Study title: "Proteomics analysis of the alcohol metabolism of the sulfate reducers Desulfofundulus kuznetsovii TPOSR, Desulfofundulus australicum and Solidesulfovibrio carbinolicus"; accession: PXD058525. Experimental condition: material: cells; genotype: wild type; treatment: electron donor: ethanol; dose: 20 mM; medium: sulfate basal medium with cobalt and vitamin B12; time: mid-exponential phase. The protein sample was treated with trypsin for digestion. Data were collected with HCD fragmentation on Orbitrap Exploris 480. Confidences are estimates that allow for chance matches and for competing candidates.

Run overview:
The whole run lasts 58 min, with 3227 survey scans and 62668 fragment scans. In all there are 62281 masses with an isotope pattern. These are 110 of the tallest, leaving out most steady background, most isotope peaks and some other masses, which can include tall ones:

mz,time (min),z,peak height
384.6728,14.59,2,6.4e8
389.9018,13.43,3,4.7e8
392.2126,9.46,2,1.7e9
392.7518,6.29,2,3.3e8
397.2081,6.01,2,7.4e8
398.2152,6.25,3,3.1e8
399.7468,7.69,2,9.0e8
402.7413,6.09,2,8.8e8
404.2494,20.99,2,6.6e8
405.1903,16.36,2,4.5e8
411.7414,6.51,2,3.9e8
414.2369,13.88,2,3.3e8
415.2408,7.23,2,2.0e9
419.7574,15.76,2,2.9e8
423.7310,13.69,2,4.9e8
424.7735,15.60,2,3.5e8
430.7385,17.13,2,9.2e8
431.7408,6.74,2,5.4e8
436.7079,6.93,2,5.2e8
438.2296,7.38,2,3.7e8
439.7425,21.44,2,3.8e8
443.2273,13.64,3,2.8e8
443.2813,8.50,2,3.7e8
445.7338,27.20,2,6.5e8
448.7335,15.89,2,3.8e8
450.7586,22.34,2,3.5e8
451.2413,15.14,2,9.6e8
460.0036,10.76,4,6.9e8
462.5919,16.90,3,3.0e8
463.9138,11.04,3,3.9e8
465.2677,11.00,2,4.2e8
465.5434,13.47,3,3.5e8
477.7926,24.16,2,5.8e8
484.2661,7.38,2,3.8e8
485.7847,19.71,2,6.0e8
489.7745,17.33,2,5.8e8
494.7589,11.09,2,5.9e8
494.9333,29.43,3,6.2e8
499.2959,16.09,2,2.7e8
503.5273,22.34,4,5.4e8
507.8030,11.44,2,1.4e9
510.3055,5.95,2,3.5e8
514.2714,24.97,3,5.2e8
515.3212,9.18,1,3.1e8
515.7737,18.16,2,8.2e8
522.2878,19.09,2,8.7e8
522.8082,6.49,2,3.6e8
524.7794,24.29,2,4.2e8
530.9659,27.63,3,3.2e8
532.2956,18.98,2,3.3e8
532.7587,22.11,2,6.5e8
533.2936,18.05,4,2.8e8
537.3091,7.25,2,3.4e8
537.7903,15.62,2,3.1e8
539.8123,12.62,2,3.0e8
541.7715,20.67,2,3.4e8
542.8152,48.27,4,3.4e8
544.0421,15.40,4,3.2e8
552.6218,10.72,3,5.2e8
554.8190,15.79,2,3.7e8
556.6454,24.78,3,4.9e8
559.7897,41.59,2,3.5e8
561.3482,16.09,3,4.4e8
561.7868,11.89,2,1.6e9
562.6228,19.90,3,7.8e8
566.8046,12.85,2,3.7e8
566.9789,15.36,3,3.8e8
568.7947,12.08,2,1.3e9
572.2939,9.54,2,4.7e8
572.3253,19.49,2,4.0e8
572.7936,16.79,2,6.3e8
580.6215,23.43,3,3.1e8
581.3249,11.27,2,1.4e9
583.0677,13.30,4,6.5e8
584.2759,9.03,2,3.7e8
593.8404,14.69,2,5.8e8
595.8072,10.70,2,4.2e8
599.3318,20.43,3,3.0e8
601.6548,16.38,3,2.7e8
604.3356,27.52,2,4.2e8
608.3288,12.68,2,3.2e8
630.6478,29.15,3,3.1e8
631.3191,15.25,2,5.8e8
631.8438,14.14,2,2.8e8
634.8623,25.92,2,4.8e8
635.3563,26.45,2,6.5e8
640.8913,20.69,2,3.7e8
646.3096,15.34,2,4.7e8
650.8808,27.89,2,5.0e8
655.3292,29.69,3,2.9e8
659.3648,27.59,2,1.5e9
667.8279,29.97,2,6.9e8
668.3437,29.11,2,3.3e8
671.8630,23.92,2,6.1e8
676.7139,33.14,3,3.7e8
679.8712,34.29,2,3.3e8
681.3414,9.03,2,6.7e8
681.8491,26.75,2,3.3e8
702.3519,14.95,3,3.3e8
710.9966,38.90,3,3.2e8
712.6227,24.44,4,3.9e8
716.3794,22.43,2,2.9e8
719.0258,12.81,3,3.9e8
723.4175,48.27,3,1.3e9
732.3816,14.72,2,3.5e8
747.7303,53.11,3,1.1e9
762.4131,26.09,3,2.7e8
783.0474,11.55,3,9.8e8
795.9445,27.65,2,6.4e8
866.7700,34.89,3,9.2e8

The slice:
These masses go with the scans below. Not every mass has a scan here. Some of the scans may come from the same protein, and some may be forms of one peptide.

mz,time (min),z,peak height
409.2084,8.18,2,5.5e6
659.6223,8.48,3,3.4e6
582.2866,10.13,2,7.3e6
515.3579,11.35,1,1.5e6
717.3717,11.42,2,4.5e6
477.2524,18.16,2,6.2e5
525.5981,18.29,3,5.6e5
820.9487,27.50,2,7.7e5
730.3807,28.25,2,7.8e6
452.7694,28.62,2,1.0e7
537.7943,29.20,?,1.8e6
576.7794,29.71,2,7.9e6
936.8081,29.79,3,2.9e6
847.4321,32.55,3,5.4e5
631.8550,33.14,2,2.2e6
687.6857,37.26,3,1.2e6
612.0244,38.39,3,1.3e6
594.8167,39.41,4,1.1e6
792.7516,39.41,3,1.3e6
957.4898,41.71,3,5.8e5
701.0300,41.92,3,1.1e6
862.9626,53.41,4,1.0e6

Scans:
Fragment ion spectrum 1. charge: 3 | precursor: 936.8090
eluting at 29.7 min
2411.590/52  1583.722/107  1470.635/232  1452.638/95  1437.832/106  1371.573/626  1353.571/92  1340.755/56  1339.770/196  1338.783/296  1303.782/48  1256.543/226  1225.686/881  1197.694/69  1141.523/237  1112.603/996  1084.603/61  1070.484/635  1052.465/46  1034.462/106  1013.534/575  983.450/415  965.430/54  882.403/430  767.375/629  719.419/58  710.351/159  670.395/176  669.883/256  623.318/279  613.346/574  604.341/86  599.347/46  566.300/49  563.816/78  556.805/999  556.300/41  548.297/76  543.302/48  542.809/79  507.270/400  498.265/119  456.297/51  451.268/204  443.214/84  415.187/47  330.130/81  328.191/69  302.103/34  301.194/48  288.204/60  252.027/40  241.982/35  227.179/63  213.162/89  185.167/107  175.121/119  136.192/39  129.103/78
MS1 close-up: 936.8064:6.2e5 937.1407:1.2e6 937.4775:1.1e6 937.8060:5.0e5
Ions assigned:
  556.805 b10^2+
  1112.603 b10
  1225.686 b11
  1070.484 y10
  767.375 y7
  1371.573 y13
  1013.534 b9
  613.346 b11^2+
  882.403 y8
  983.450 y9
  507.270 b9^2+
  1338.783 b12
  623.318 y5
  669.883 b12^2+
  1141.523 y11
  1470.635 y14
  1256.543 y12
  451.268 y3
  710.351 y6
  175.121 y1
  498.265 b9-H2O^2+
  185.167 a2
  1583.722 y15
  1437.832 b13
  1452.638 y14-H2O
  1353.571 y13-H2O
  213.162 b2
  604.341 b11-H2O^2+
  443.214 internal LVDD
  330.130 internal VDD
  548.297 b10-NH3^2+
  328.191 internal LVD
  1197.694 a11
  227.179 internal IL
  1084.603 a10
  288.204 y2
  719.419 b13^2+
  965.430 y9-H2O
  456.297 b4
  566.300 y4
  1052.465 y10-H2O
  302.103 internal DDA
Possible identities:
- VLSRPETTEVILVDDASTDGSGDYLR 99%

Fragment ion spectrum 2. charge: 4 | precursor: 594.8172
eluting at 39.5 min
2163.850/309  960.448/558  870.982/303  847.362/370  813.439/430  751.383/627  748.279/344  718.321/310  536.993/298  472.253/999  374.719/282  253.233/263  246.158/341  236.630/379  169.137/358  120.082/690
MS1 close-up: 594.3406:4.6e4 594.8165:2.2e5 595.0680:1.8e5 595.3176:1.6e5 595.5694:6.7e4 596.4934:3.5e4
Ions assigned:
  472.253 y4
  120.082 immonium F
  751.383 b6
  960.448 y8
  813.439 y14^2+
  236.630 y4^2+
  847.362 y7
  246.158 y2
  718.321 y6
Possible identities:
- FKQFEAPVLDKLLEDMPEAR 90%

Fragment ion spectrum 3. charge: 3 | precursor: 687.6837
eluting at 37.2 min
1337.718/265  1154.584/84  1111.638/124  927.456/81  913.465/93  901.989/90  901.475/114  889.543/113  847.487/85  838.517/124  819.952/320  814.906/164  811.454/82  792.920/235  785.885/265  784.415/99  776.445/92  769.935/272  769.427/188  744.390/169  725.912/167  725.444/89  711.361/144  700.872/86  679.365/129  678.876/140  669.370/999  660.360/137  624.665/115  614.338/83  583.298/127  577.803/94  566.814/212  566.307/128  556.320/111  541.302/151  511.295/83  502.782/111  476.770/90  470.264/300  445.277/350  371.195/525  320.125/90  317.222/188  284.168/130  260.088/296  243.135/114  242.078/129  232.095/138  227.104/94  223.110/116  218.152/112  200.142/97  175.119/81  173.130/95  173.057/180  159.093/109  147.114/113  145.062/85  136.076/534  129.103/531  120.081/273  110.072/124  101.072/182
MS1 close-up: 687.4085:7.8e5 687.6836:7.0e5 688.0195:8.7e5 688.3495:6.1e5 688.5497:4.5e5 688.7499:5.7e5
Ions assigned:
  669.370 y11^2+
  136.076 immonium Y
  129.103 y1-H2O
  819.952 y14^2+
  260.088 b3
  769.935 y13^2+ iso1
  1337.718 y11
  769.427 y13^2+
  173.057 b2
  725.912 y12^2+
  232.095 a3
  660.360 y11-H2O^2+
  284.168 y2
  242.078 b3-H2O
  1111.638 y9
  838.517 y7
  110.072 immonium H
  901.475 y15^2+
  147.114 y1
  556.320 y9^2+
  159.093 immonium W
  725.444 y6
  145.062 a2
Possible identities:
- DGSYTSLPESWLEKLAHK 99%

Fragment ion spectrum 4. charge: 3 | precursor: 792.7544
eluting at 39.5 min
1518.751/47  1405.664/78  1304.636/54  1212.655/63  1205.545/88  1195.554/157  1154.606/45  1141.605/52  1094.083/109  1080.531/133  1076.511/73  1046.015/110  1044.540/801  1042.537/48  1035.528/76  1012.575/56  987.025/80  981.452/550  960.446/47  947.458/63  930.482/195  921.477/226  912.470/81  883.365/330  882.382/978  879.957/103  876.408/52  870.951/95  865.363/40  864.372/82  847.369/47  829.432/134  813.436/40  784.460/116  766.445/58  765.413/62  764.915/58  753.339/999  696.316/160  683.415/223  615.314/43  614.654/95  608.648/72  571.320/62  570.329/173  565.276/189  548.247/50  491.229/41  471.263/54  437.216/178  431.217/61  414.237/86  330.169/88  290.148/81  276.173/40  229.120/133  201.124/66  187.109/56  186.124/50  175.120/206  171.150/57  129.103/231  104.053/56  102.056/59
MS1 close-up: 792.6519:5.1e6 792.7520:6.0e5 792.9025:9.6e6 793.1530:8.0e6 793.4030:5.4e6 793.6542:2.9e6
Same neutral mass as scan 2, at another charge and at about the same time. The peaks in common include scan 2's y7, y8 and y14^2+.
Ions assigned:
  175.120 y1
  930.482 b8-NH3
  987.025 y17^2+
  765.413 y13^2+ iso1
  102.056 immonium E
  764.915 y13^2+
  104.053 immonium M
  1042.537 y18-NH3^2+
  960.446 y8
  847.369 y7
  813.436 y14^2+
  276.173 b2
Possible identities:
- FKQFEAPVLDKLLEDMPEAR 90%
Likely interfering peptide: VGKEGVITVEEAKGMETTLDVVEGMQFDR [z=4] - y2 290.148, b4 414.237, y3 437.216, b5 471.263, y4 565.276, b6 570.329, b7 683.415, y5 696.316, y6 753.339, b8 784.460, y7 882.382, y8 981.452, b10 1012.575, y10 1195.554, b12 1212.655

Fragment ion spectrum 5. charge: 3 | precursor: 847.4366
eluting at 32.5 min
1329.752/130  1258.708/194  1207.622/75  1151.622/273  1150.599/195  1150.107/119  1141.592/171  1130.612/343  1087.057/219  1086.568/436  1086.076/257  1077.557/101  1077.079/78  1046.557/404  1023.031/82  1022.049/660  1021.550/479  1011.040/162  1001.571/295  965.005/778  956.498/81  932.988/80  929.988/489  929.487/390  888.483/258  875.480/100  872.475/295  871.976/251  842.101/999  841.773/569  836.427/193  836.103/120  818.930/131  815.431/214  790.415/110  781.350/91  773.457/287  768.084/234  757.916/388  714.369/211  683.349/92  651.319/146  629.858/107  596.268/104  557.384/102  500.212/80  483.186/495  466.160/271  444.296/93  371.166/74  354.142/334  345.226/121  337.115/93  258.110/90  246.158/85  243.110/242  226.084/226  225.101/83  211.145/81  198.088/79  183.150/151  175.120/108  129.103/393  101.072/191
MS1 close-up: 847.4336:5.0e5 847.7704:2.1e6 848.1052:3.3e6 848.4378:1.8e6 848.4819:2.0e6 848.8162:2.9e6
Ions assigned: -
Possible identities: no confident match

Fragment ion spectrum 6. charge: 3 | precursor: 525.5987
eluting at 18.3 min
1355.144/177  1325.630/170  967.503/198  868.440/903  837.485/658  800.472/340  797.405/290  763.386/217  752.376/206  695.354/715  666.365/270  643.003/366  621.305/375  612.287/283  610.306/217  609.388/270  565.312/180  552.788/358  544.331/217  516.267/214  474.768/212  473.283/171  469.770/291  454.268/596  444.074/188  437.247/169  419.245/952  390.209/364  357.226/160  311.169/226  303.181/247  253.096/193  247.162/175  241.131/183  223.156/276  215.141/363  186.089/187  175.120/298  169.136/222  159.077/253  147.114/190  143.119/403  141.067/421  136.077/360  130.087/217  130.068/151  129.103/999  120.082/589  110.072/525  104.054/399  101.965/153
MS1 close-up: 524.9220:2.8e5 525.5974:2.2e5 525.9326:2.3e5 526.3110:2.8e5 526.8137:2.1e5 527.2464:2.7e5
Ions assigned:
  129.103 y1-H2O
  868.440 y7
  695.354 y12^2+
  120.082 immonium F
  110.072 immonium H
  104.054 immonium M
  552.788 y9^2+
  797.405 y6
  666.365 y5
  610.306 y10^2+
  130.087 y1-NH3
  752.376 y13^2+
  967.503 y8
  147.114 y1
  186.089 b2
  565.312 y4
Possible identities:
- ANGIDHVAMTFRDK 99%

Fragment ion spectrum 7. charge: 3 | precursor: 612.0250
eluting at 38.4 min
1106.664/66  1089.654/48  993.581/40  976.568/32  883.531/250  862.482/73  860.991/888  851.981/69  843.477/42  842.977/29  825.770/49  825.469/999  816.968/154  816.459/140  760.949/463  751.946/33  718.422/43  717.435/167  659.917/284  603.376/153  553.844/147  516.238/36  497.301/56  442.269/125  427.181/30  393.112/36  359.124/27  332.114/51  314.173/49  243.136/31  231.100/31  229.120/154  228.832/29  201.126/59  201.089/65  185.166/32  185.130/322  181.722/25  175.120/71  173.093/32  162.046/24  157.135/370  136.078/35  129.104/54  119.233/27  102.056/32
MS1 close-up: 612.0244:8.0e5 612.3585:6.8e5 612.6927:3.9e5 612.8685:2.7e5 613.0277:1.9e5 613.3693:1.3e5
Ions assigned:
  825.469 y14^2+
  860.991 y15^2+
  760.949 y13^2+
  157.135 a2
  185.130 b2
  659.917 y11^2+
  717.435 y12^2+
  816.968 y14-NH3^2+
  229.120 internal DL
  603.376 y10^2+
  553.844 y9^2+
  816.459 y14-H2O^2+
  175.120 y1
  851.981 y15-H2O^2+
  1106.664 y9
  201.089 internal AE
  201.126 internal DL-CO
  497.301 y8^2+
  332.114 internal ESD
  314.173 b3
  1089.654 y9-NH3
  993.581 y8
  516.238 b5
  136.078 immonium Y
  751.946 y13-H2O^2+
  102.056 immonium E
  976.568 y8-NH3
  173.093 internal AE-CO
Possible identities:
- IAESDLVITTYALLRR 99%

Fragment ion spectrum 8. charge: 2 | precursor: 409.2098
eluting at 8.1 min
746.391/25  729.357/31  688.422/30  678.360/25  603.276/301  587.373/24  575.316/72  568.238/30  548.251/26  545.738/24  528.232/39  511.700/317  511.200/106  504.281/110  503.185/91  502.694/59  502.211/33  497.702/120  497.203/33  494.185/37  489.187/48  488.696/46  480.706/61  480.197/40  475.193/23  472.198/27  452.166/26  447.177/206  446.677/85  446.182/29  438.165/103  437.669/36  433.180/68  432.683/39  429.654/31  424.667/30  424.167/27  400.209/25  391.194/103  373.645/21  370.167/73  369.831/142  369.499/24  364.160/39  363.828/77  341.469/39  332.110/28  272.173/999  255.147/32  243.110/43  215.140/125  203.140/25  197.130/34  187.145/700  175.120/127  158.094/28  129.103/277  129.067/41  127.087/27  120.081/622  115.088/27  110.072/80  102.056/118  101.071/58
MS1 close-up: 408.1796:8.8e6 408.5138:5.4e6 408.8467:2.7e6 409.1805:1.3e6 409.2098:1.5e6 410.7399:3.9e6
Ions assigned:
  272.173 y2
  187.145 a2
  603.276 y5
  175.120 y1
  215.140 b2
  370.167 y3-NH3
  528.232 b5-H2O
  197.130 b2-H2O
  255.147 y2-NH3
  332.110 internal TDD
  158.094 y1-NH3
  400.209 p-H2O^2+
Possible identities:
- TLTDDPR 80%

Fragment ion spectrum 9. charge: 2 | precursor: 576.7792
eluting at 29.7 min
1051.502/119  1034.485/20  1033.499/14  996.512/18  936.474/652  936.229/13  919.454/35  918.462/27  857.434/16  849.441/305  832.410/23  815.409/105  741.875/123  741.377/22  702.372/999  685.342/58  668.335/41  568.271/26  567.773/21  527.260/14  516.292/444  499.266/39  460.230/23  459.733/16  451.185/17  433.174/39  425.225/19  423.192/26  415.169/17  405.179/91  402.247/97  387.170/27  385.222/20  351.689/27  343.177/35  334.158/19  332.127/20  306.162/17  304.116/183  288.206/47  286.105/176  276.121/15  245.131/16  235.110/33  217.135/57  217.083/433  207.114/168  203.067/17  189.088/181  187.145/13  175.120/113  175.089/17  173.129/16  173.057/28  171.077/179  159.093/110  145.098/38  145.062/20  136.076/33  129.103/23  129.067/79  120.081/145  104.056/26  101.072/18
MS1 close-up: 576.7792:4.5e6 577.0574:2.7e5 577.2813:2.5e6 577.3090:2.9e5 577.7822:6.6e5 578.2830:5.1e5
Ions assigned:
  702.372 y5
  936.474 y7
  516.292 y4
  217.083 b2
  849.441 y6
  304.116 b3
  189.088 a2
  286.105 b3-H2O
  207.114 internal SF-CO
  120.081 immonium F
  1051.502 y8
  175.120 y1
  159.093 immonium W
  402.247 y3
  685.342 y5-NH3
  288.206 y2
  433.174 b4-H2O
  499.266 y4-NH3
  343.177 y5-NH3^2+
  919.454 y7-NH3
  235.110 internal SF
  351.689 y5^2+
  918.462 y7-H2O
  423.192 a4
  568.271 p-NH3^2+
  460.230 y7-NH3^2+
  832.410 y6-NH3
  567.773 p-H2O^2+
  385.222 y3-NH3
  1034.485 y8-NH3
  425.225 y6^2+
  334.158 internal FW
  203.067 internal DS
  306.162 internal FW-CO
  451.185 b4
  459.733 y7-H2O^2+
  276.121 a3
  1033.499 y8-H2O
Possible identities:
- TDSFWNNLR 99%

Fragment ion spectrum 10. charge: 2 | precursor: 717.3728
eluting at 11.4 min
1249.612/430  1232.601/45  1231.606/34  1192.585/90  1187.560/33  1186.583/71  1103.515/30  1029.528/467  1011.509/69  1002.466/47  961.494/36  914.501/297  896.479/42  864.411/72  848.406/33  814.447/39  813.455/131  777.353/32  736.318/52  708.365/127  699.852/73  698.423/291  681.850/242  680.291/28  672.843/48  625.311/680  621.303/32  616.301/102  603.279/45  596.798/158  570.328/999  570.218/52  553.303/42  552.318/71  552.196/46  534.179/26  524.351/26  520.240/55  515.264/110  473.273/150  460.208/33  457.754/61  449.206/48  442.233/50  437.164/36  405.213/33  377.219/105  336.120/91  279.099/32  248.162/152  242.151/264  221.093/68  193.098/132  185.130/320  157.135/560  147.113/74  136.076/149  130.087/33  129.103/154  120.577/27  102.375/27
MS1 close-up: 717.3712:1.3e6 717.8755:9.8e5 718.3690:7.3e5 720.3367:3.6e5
Ions assigned:
  570.328 y5
  625.311 y11^2+
  157.135 a2
  1029.528 y9
  1249.612 y11
  185.130 b2
  914.501 y8
  698.423 y6
  242.151 b3
  681.850 y12^2+
  596.798 y10^2+
  129.103 y1-H2O
  248.162 y2
  473.273 y4
  136.076 immonium Y
  193.098 internal GY-CO
  813.455 y7
  708.365 p-H2O^2+
  515.264 y9^2+
  377.219 a4
  616.301 y11-H2O^2+
  336.120 internal GYD
  1192.585 y10
  147.113 y1
  864.411 b8
  552.318 y5-H2O
  1186.583 b11
  1011.509 y9-H2O
  221.093 internal GY
  457.754 y8^2+
  520.240 b5
  736.318 b7
  442.233 internal TDKP
  449.206 internal LGYD
  672.843 y12-H2O^2+
  603.279 b6-H2O
  1232.601 y11-NH3
  896.479 y8-H2O
  553.303 y5-NH3
  1231.606 y11-H2O
  130.087 y1-NH3
  460.208 internal DTDK
  405.213 b4
  279.099 internal YD
Possible identities:
- ALGYDTDKPPQTK 99%

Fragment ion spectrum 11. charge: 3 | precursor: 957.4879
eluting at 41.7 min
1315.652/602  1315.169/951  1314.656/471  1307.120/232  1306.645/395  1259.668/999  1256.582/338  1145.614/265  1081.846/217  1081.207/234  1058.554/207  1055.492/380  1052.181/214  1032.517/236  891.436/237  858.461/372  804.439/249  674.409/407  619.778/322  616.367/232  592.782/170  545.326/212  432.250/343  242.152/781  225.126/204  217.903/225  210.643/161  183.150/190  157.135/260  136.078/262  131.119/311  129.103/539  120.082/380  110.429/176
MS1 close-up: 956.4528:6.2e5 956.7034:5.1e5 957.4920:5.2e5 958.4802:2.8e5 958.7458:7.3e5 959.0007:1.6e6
Ions assigned:
  1259.668 y12
  1315.169 y25^2+ iso1
  242.152 b2
  129.103 y1-H2O
  1314.656 y25^2+
  858.461 y8
  432.250 y4
  1145.614 y11
  616.367 y6
  545.326 y5
  225.126 b2-NH3
Possible identities:
- IQPGEKGGDWLDNSINSSINQAIDGLK at M+1 90%

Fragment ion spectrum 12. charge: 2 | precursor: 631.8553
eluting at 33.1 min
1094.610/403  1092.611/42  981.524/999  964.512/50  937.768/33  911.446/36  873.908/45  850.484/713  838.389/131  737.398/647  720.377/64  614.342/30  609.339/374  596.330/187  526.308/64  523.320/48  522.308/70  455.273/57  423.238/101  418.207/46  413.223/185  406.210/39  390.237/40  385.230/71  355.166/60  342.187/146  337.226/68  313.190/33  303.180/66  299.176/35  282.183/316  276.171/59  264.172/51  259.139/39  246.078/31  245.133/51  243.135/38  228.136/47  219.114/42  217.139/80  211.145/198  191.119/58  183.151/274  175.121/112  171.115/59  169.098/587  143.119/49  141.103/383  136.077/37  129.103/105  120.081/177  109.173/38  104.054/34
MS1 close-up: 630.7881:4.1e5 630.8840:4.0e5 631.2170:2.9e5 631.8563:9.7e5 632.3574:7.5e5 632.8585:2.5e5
Ions assigned:
  981.524 y8
  850.484 y7
  737.398 y6
  169.098 b2
  1094.610 y9
  141.103 a2
  609.339 y5
  282.183 b3
  183.151 internal PI-CO
  211.145 internal PI
  596.330 y10^2+
  413.223 b4
  120.081 immonium F
  342.187 internal PIM
  175.121 y1
  423.238 y3
  217.139 internal IM-CO
  385.230 a4
  522.308 y4
  526.308 b5
  720.377 y6-NH3
  276.171 y2
  455.273 internal PIML
  264.172 b3-H2O
  245.133 internal IM
  259.139 y2-NH3
  406.210 y3-NH3
  104.054 immonium M
Possible identities:
- APIMLQSVFTR 99%

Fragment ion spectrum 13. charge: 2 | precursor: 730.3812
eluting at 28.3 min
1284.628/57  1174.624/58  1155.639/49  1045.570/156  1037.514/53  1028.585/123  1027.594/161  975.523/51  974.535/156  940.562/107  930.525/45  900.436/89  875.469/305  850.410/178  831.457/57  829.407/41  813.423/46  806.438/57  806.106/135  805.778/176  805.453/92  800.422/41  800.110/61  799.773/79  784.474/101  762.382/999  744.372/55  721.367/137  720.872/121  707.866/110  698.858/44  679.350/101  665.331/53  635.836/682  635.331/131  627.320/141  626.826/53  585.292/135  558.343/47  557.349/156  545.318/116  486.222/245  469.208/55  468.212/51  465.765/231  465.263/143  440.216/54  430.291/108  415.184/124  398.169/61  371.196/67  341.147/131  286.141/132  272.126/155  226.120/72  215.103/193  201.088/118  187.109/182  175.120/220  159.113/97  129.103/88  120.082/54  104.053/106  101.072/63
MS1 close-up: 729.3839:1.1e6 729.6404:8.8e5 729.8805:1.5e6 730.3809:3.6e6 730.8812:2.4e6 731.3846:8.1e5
Ions assigned:
  762.382 y7
  875.469 y8
  486.222 b5
  215.103 b2
  187.109 a2
  974.535 y9
  1045.570 y10
  272.126 internal AEA
  721.367 p-H2O^2+
  585.292 b6
  286.141 b3
  415.184 b4
  129.103 y1-H2O
  371.196 internal VAEA
  101.072 immonium Q
  398.169 internal PGQD
  1174.624 y11
  744.372 y7-H2O
  469.208 internal PGQDA
  120.082 immonium F
  665.331 y6
  468.212 b5-H2O
Possible identities:
- DVAEAVIPGQDAFK 99%

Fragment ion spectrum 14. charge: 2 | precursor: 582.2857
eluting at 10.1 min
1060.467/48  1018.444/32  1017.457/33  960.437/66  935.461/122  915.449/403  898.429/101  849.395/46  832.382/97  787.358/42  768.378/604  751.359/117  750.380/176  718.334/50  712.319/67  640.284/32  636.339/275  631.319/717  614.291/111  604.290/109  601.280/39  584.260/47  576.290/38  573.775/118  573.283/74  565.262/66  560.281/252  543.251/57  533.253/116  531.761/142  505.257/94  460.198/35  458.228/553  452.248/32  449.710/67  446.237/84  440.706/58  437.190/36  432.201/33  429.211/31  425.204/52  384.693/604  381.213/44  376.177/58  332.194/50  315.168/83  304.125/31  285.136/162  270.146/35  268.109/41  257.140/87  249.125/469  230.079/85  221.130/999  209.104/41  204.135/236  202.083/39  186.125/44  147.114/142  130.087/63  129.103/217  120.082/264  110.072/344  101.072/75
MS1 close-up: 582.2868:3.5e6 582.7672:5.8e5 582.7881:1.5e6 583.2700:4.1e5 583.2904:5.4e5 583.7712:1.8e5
Ions assigned:
  221.130 a2
  631.319 y6
  384.693 y7^2+
  768.378 y7
  458.228 y8^2+
  249.125 b2
  915.449 y8
  110.072 immonium H
  120.082 immonium F
  560.281 y5
  204.135 y2
  129.103 y1-H2O
  285.136 internal FH
  147.114 y1
  531.761 y9^2+
  573.775 p-NH3^2+
  751.359 y7-NH3
  533.253 b4
  614.291 y6-NH3
  604.290 b5
  898.429 y8-NH3
  832.382 b7
  505.257 a4
  257.140 internal FH-CO
  446.237 y4
  315.168 y3-NH3
  101.072 immonium Q
  573.283 p-H2O^2+
  449.710 y8-NH3^2+
  960.437 b8
  130.087 y1-NH3
  376.177 y7-NH3^2+
  543.251 y5-NH3
  718.334 b6
  332.194 y3
  186.125 y2-H2O
  209.104 internal HA
  437.190 internal HANN
  1017.457 b9
  429.211 y4-NH3
Possible identities:
- TFFHANNQGK 99%
Likely interfering peptide: NDGQNPSASFK [z=2] - b2 230.079, y3 381.213, y6 636.339, y7 750.380, y9 935.461

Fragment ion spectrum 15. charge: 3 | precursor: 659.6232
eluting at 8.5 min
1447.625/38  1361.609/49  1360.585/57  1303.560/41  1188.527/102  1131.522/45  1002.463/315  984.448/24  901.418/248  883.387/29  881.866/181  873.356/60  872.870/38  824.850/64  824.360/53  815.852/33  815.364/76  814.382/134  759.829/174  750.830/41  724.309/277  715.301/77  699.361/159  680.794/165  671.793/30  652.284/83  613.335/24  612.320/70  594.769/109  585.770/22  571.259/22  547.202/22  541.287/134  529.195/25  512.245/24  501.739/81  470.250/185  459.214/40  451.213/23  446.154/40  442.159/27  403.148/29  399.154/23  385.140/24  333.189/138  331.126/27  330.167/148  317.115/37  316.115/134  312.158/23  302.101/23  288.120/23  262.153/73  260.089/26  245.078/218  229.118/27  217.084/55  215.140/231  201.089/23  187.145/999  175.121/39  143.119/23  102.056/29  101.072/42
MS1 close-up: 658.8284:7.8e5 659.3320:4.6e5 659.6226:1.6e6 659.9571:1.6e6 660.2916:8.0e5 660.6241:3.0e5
Ions assigned:
  187.145 a2
  1002.463 y10
  724.309 y15^2+
  901.418 y9
  215.140 b2
  245.078 internal DE
  470.250 y4
  881.866 y18^2+
  759.829 y16^2+
  680.794 y14^2+
  699.361 y7
  330.167 b3
  333.189 y3
  541.287 y5
  814.382 y8
  316.115 internal DEA
  594.769 y12^2+
  1188.527 y12
  652.284 y13^2+
  501.739 y10^2+
  715.301 y15-H2O^2+
  262.153 y2
  612.320 y6
  873.356 y18-NH3^2+
  1360.585 y14
  217.084 internal DE-CO
  824.360 y17^2+
  1131.522 y11
  750.830 y16-H2O^2+
  1303.560 y13
  459.214 b4
  175.121 y1
  1447.625 y15
  872.870 y18-H2O^2+
  671.793 y14-H2O^2+
  403.148 internal DEAS
  102.056 immonium E
  229.118 internal LD
  331.126 internal ASGD
  260.089 internal SGD
  512.245 b5-H2O
  984.448 y10-H2O
  312.158 b3-H2O
  288.120 internal EAS
  451.213 y9^2+
  302.101 internal DGE
  201.089 internal EA
  585.770 y12-H2O^2+
Possible identities:
- TLDEASGDGETSDSAAHASR 99%

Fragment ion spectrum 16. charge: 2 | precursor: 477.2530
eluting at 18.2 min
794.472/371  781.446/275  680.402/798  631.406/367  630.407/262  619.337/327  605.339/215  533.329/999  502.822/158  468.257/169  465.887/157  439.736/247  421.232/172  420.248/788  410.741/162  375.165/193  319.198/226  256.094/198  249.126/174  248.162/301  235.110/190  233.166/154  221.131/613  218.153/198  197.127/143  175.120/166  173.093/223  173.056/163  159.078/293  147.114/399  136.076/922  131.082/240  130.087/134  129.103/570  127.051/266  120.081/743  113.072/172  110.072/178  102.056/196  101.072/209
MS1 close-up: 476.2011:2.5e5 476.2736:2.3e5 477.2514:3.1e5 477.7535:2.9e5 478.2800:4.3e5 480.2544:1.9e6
Ions assigned:
  533.329 y5
  680.402 y6
  420.248 y4
  120.081 immonium F
  221.131 internal TF-CO
  129.103 y1-H2O
  147.114 y1
  248.162 y2
  781.446 y7
  439.736 y8-H2O^2+
  319.198 y3
  173.093 internal TA
  256.094 b3-H2O
  249.126 internal TF
  173.056 b2
  130.087 y1-NH3
Possible identities:
- GDTFLTATK 99%

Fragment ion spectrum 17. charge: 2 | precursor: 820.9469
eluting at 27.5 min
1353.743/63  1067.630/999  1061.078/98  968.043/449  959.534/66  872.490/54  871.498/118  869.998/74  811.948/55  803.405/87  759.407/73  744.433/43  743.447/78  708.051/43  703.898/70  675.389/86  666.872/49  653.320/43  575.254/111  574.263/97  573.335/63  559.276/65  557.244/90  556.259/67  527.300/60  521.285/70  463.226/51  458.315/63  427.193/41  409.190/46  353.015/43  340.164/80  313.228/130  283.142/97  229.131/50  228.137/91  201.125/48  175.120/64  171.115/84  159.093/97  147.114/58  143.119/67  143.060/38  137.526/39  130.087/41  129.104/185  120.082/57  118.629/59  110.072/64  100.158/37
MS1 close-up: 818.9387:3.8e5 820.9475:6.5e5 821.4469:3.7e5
Ions assigned:
  1067.630 y10
  871.498 y8
  283.142 internal PGQ
  574.263 b6
  228.137 internal VQ
  557.244 b6-NH3
  675.389 y13^2+
  171.115 internal AV
  340.164 internal GPGQ
  743.447 y7
  703.898 y14^2+
  556.259 b6-H2O
  143.119 internal AV-CO
  175.120 y1
  458.315 y4
  573.335 y5
  120.082 immonium F
  811.948 p-H2O^2+
  666.872 y13-NH3^2+
  653.320 b7-H2O
Possible identities:
- FSGPGQPVQAVDIGIR 99%

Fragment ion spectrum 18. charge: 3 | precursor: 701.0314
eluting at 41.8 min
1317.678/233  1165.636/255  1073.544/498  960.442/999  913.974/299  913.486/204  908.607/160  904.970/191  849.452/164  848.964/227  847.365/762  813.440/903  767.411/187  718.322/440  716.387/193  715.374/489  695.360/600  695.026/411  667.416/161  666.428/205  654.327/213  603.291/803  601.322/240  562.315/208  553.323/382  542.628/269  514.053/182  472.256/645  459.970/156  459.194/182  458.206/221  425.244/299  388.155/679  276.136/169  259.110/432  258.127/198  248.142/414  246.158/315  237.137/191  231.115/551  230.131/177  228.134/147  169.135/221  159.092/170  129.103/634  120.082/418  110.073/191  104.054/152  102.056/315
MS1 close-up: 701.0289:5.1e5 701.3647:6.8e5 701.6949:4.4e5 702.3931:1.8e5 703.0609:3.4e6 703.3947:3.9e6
Relative to scan 2, the neutral mass is about 275.17 Da lighter. The peaks in common include scan 2's y2, y4, y6, y7, y8 and y14^2+.
Ions assigned:
  960.442 y8
  813.440 y14^2+
  603.291 y5
  847.365 y7
  388.155 b3-NH3
  472.256 y4
  695.360 p-NH3^3+
  1073.544 y9
  715.374 y12^2+
  718.322 y6
  259.110 b2-NH3
  120.082 immonium F
  248.142 a2
  695.026 p-H2O^3+
  102.056 immonium E
  246.158 y2
  425.244 internal PVLD
  601.322 y10^2+
  848.964 y15^2+
  458.206 b4-H2O
  654.327 b6-H2O
  562.315 b10-H2O^2+
  913.486 y16^2+
  258.127 b2-H2O
  904.970 y16-NH3^2+
  767.411 b7-H2O
  459.194 b4-NH3
  276.136 b2
  104.054 immonium M
Possible identities:
- QFEAPVLDKLLEDMPEAR 99%

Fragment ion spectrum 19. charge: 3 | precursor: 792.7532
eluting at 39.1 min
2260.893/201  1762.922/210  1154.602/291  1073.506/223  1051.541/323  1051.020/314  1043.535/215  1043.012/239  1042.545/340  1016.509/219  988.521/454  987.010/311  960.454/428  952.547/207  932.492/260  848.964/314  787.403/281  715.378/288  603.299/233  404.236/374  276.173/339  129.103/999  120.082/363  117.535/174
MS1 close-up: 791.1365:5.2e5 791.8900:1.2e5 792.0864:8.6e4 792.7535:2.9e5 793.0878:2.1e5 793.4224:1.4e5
The same precursor as scan 4 and at about the same time. Recurring here: scan 4's b2, y8 and y17^2+.
Ions assigned:
  960.454 y8
  404.236 b3
  120.082 immonium F
  1042.545 y18-NH3^2+
  276.173 b2
  1051.020 y18^2+
  848.964 y15^2+
  987.010 y17^2+
  715.378 y12^2+
  603.299 y5
Possible identities:
- FKQFEAPVLDKLLEDMPEAR 90%

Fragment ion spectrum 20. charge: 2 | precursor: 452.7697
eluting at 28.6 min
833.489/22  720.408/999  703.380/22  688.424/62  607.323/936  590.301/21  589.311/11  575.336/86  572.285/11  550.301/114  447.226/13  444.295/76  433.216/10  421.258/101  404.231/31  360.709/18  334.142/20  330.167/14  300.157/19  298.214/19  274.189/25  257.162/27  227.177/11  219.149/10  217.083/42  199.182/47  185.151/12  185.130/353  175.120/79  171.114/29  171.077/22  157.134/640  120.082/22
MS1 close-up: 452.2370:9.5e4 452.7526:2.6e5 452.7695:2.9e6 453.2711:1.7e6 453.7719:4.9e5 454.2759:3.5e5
Ions assigned:
  720.408 y6
  607.323 y5
  157.134 a2
  185.130 b2
  550.301 y4
  421.258 y3
  175.120 y1
  199.182 internal LL-CO
  404.231 y3-NH3
  171.114 internal LG
  257.162 y2-NH3
  274.189 y2
  703.380 y6-NH3
  833.489 y7
  120.082 immonium F
  590.301 y5-NH3
  334.142 internal GEF
  300.157 internal LGE
  298.214 b3
  360.709 y6^2+
  447.226 internal LGEF
  589.311 y5-H2O
  227.177 internal LL
Possible identities:
- ALLGEFVR 99%
Likely interfering peptide: TDLMGLVR [z=2] - b2 217.083, b3 330.167, y4 444.295, y5 575.336, y6 688.424

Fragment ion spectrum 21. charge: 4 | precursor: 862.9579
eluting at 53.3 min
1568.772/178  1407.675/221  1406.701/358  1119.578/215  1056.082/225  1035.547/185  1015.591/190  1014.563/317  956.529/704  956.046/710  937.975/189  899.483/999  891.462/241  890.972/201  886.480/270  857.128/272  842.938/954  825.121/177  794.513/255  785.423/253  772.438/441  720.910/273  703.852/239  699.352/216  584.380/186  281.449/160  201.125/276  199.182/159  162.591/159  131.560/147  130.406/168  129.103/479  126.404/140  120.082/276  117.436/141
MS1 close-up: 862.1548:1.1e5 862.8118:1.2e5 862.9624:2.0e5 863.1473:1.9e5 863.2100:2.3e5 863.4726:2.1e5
Ions assigned:
  899.483 y16^2+
  842.938 y15^2+
  772.438 y7
  1406.701 b12-H2O
  1014.563 y9
  201.125 a2
  120.082 immonium F
  720.910 y13^2+
  886.480 y8
  785.423 y14^2+
  703.852 b12-H2O^2+
  1056.082 y19^2+
  1407.675 b12-NH3
  699.352 b6
  1119.578 b9
  890.972 y16-NH3^2+
  1035.547 y27^3+
Possible identities:
- DLDELLKYEFASIILDEAQNIKNPNTITAR at M+1 90%

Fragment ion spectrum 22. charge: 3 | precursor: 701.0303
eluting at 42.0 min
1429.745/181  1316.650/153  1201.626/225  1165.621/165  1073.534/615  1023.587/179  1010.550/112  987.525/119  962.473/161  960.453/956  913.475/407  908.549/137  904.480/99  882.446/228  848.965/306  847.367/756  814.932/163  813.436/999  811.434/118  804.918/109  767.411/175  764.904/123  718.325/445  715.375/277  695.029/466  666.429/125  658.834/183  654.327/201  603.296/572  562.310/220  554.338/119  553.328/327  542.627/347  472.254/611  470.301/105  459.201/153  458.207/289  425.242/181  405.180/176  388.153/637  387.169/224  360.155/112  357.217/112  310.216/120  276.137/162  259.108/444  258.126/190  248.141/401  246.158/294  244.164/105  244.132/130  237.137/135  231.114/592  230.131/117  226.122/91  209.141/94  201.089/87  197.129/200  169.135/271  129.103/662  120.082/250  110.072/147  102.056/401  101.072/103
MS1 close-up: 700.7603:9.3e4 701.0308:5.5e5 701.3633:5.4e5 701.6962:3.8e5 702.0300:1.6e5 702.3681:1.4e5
The same precursor as scan 18 and at about the same time. Shared peaks include that scan's y6, y7, y8, y9, y12^2+, y14^2+, y15^2+ and y16^2+.
Ions assigned:
  813.436 y14^2+
  960.453 y8
  847.367 y7
  388.153 b3-NH3
  1073.534 y9
  472.254 y4
  603.296 y5
  695.029 p-H2O^3+
  718.325 y6
  259.108 b2-NH3
  913.475 y16^2+
  248.141 a2
  102.056 immonium E
  848.965 y15^2+
  246.158 y2
  458.207 b4-H2O
  715.375 y12^2+
  169.135 internal PV-CO
  120.082 immonium F
  882.446 b8-H2O
  1201.626 y10
  387.169 b3-H2O
  562.310 b10-H2O^2+
  654.327 b6-H2O
  197.129 internal PV
  258.126 b2-H2O
  658.834 y11^2+
  1429.745 y12
  425.242 internal PVLD
  405.180 b3
  767.411 b7-H2O
  276.137 b2
  1316.650 y11
  244.132 internal DK
  764.904 y13^2+
  310.216 internal PVL
  357.217 internal LDK
  804.918 y14-NH3^2+
  470.301 internal LDKL
  101.072 a1
  904.480 y16-H2O^2+
  201.089 internal EA
Possible identities:
- QFEAPVLDKLLEDMPEAR 99%

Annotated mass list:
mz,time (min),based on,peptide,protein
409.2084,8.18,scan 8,TLTDDPR (uncertain),"Glycosyl transferase (A0A4P6HN93), if the peptide is right"
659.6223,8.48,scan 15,TLDEASGDGETSDSAAHASR,Helicase (A0A4P6HH53)
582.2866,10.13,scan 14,TFFHANNQGK,Glycosyl transferase (A0A4P6HN93)
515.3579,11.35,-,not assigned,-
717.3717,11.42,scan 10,ALGYDTDKPPQTK,Helicase (A0A4P6HH53)
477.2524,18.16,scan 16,GDTFLTATK,Uncharacterized protein (A0A4P6HLA9)
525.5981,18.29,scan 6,ANGIDHVAMTFRDK,Uncharacterized protein (A0A4P6HLA9)
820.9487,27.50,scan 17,FSGPGQPVQAVDIGIR,Uncharacterized protein (A0A4P6HLA9)
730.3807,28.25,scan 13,DVAEAVIPGQDAFK,Helicase (A0A4P6HH53)
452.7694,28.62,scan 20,ALLGEFVR,Helicase (A0A4P6HH53)
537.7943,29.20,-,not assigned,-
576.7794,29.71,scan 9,TDSFWNNLR,Helicase (A0A4P6HH53)
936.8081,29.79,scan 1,VLSRPETTEVILVDDASTDGSGDYLR,Glycosyl transferase (A0A4P6HN93)
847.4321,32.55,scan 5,not assigned,-
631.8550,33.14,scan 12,APIMLQSVFTR,Uncharacterized protein (A0A4P6HLA9)
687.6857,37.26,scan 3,DGSYTSLPESWLEKLAHK,Helicase (A0A4P6HH53)
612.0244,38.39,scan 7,IAESDLVITTYALLRR,Helicase (A0A4P6HH53)
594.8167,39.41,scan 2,FKQFEAPVLDKLLEDMPEAR,Helicase (A0A4P6HH53)
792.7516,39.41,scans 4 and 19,FKQFEAPVLDKLLEDMPEAR,Helicase (A0A4P6HH53)
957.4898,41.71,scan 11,IQPGEKGGDWLDNSINSSINQAIDGLK at M+1,Uncharacterized protein (A0A4P6HLA9)
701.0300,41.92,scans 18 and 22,QFEAPVLDKLLEDMPEAR,Helicase (A0A4P6HH53)
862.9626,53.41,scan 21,DLDELLKYEFASIILDEAQNIKNPNTITAR at M+1,Helicase (A0A4P6HH53)

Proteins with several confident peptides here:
- Scans 1 and 14: 2 peptides of Glycosyl transferase (C3Y92_15375, A0A4P6HN93, Solidesulfovibrio carbinolicus). These scans cover residues 32-57 and 67-76 of its 237 residues. Scan 8 may belong here too.
- Scans 2, 3, 4, 7, 9, 10, 13, 15, 18, 19, 20, 21 and 22: 10 peptides of Helicase (C3Y92_03985, A0A4P6HH53, Solidesulfovibrio carbinolicus). These scans cover residues 12-19, 105-124, 530-547, 550-591, 704-749 and 1049-1062 of its 1075 residues.
- Scans 6, 11, 12, 16 and 17: 5 peptides of Uncharacterized protein (C3Y92_09615, A0A4P6HLA9, Solidesulfovibrio carbinolicus). These scans cover residues 51-59, 70-85, 106-116, 179-205 and 300-313 of its 400 residues.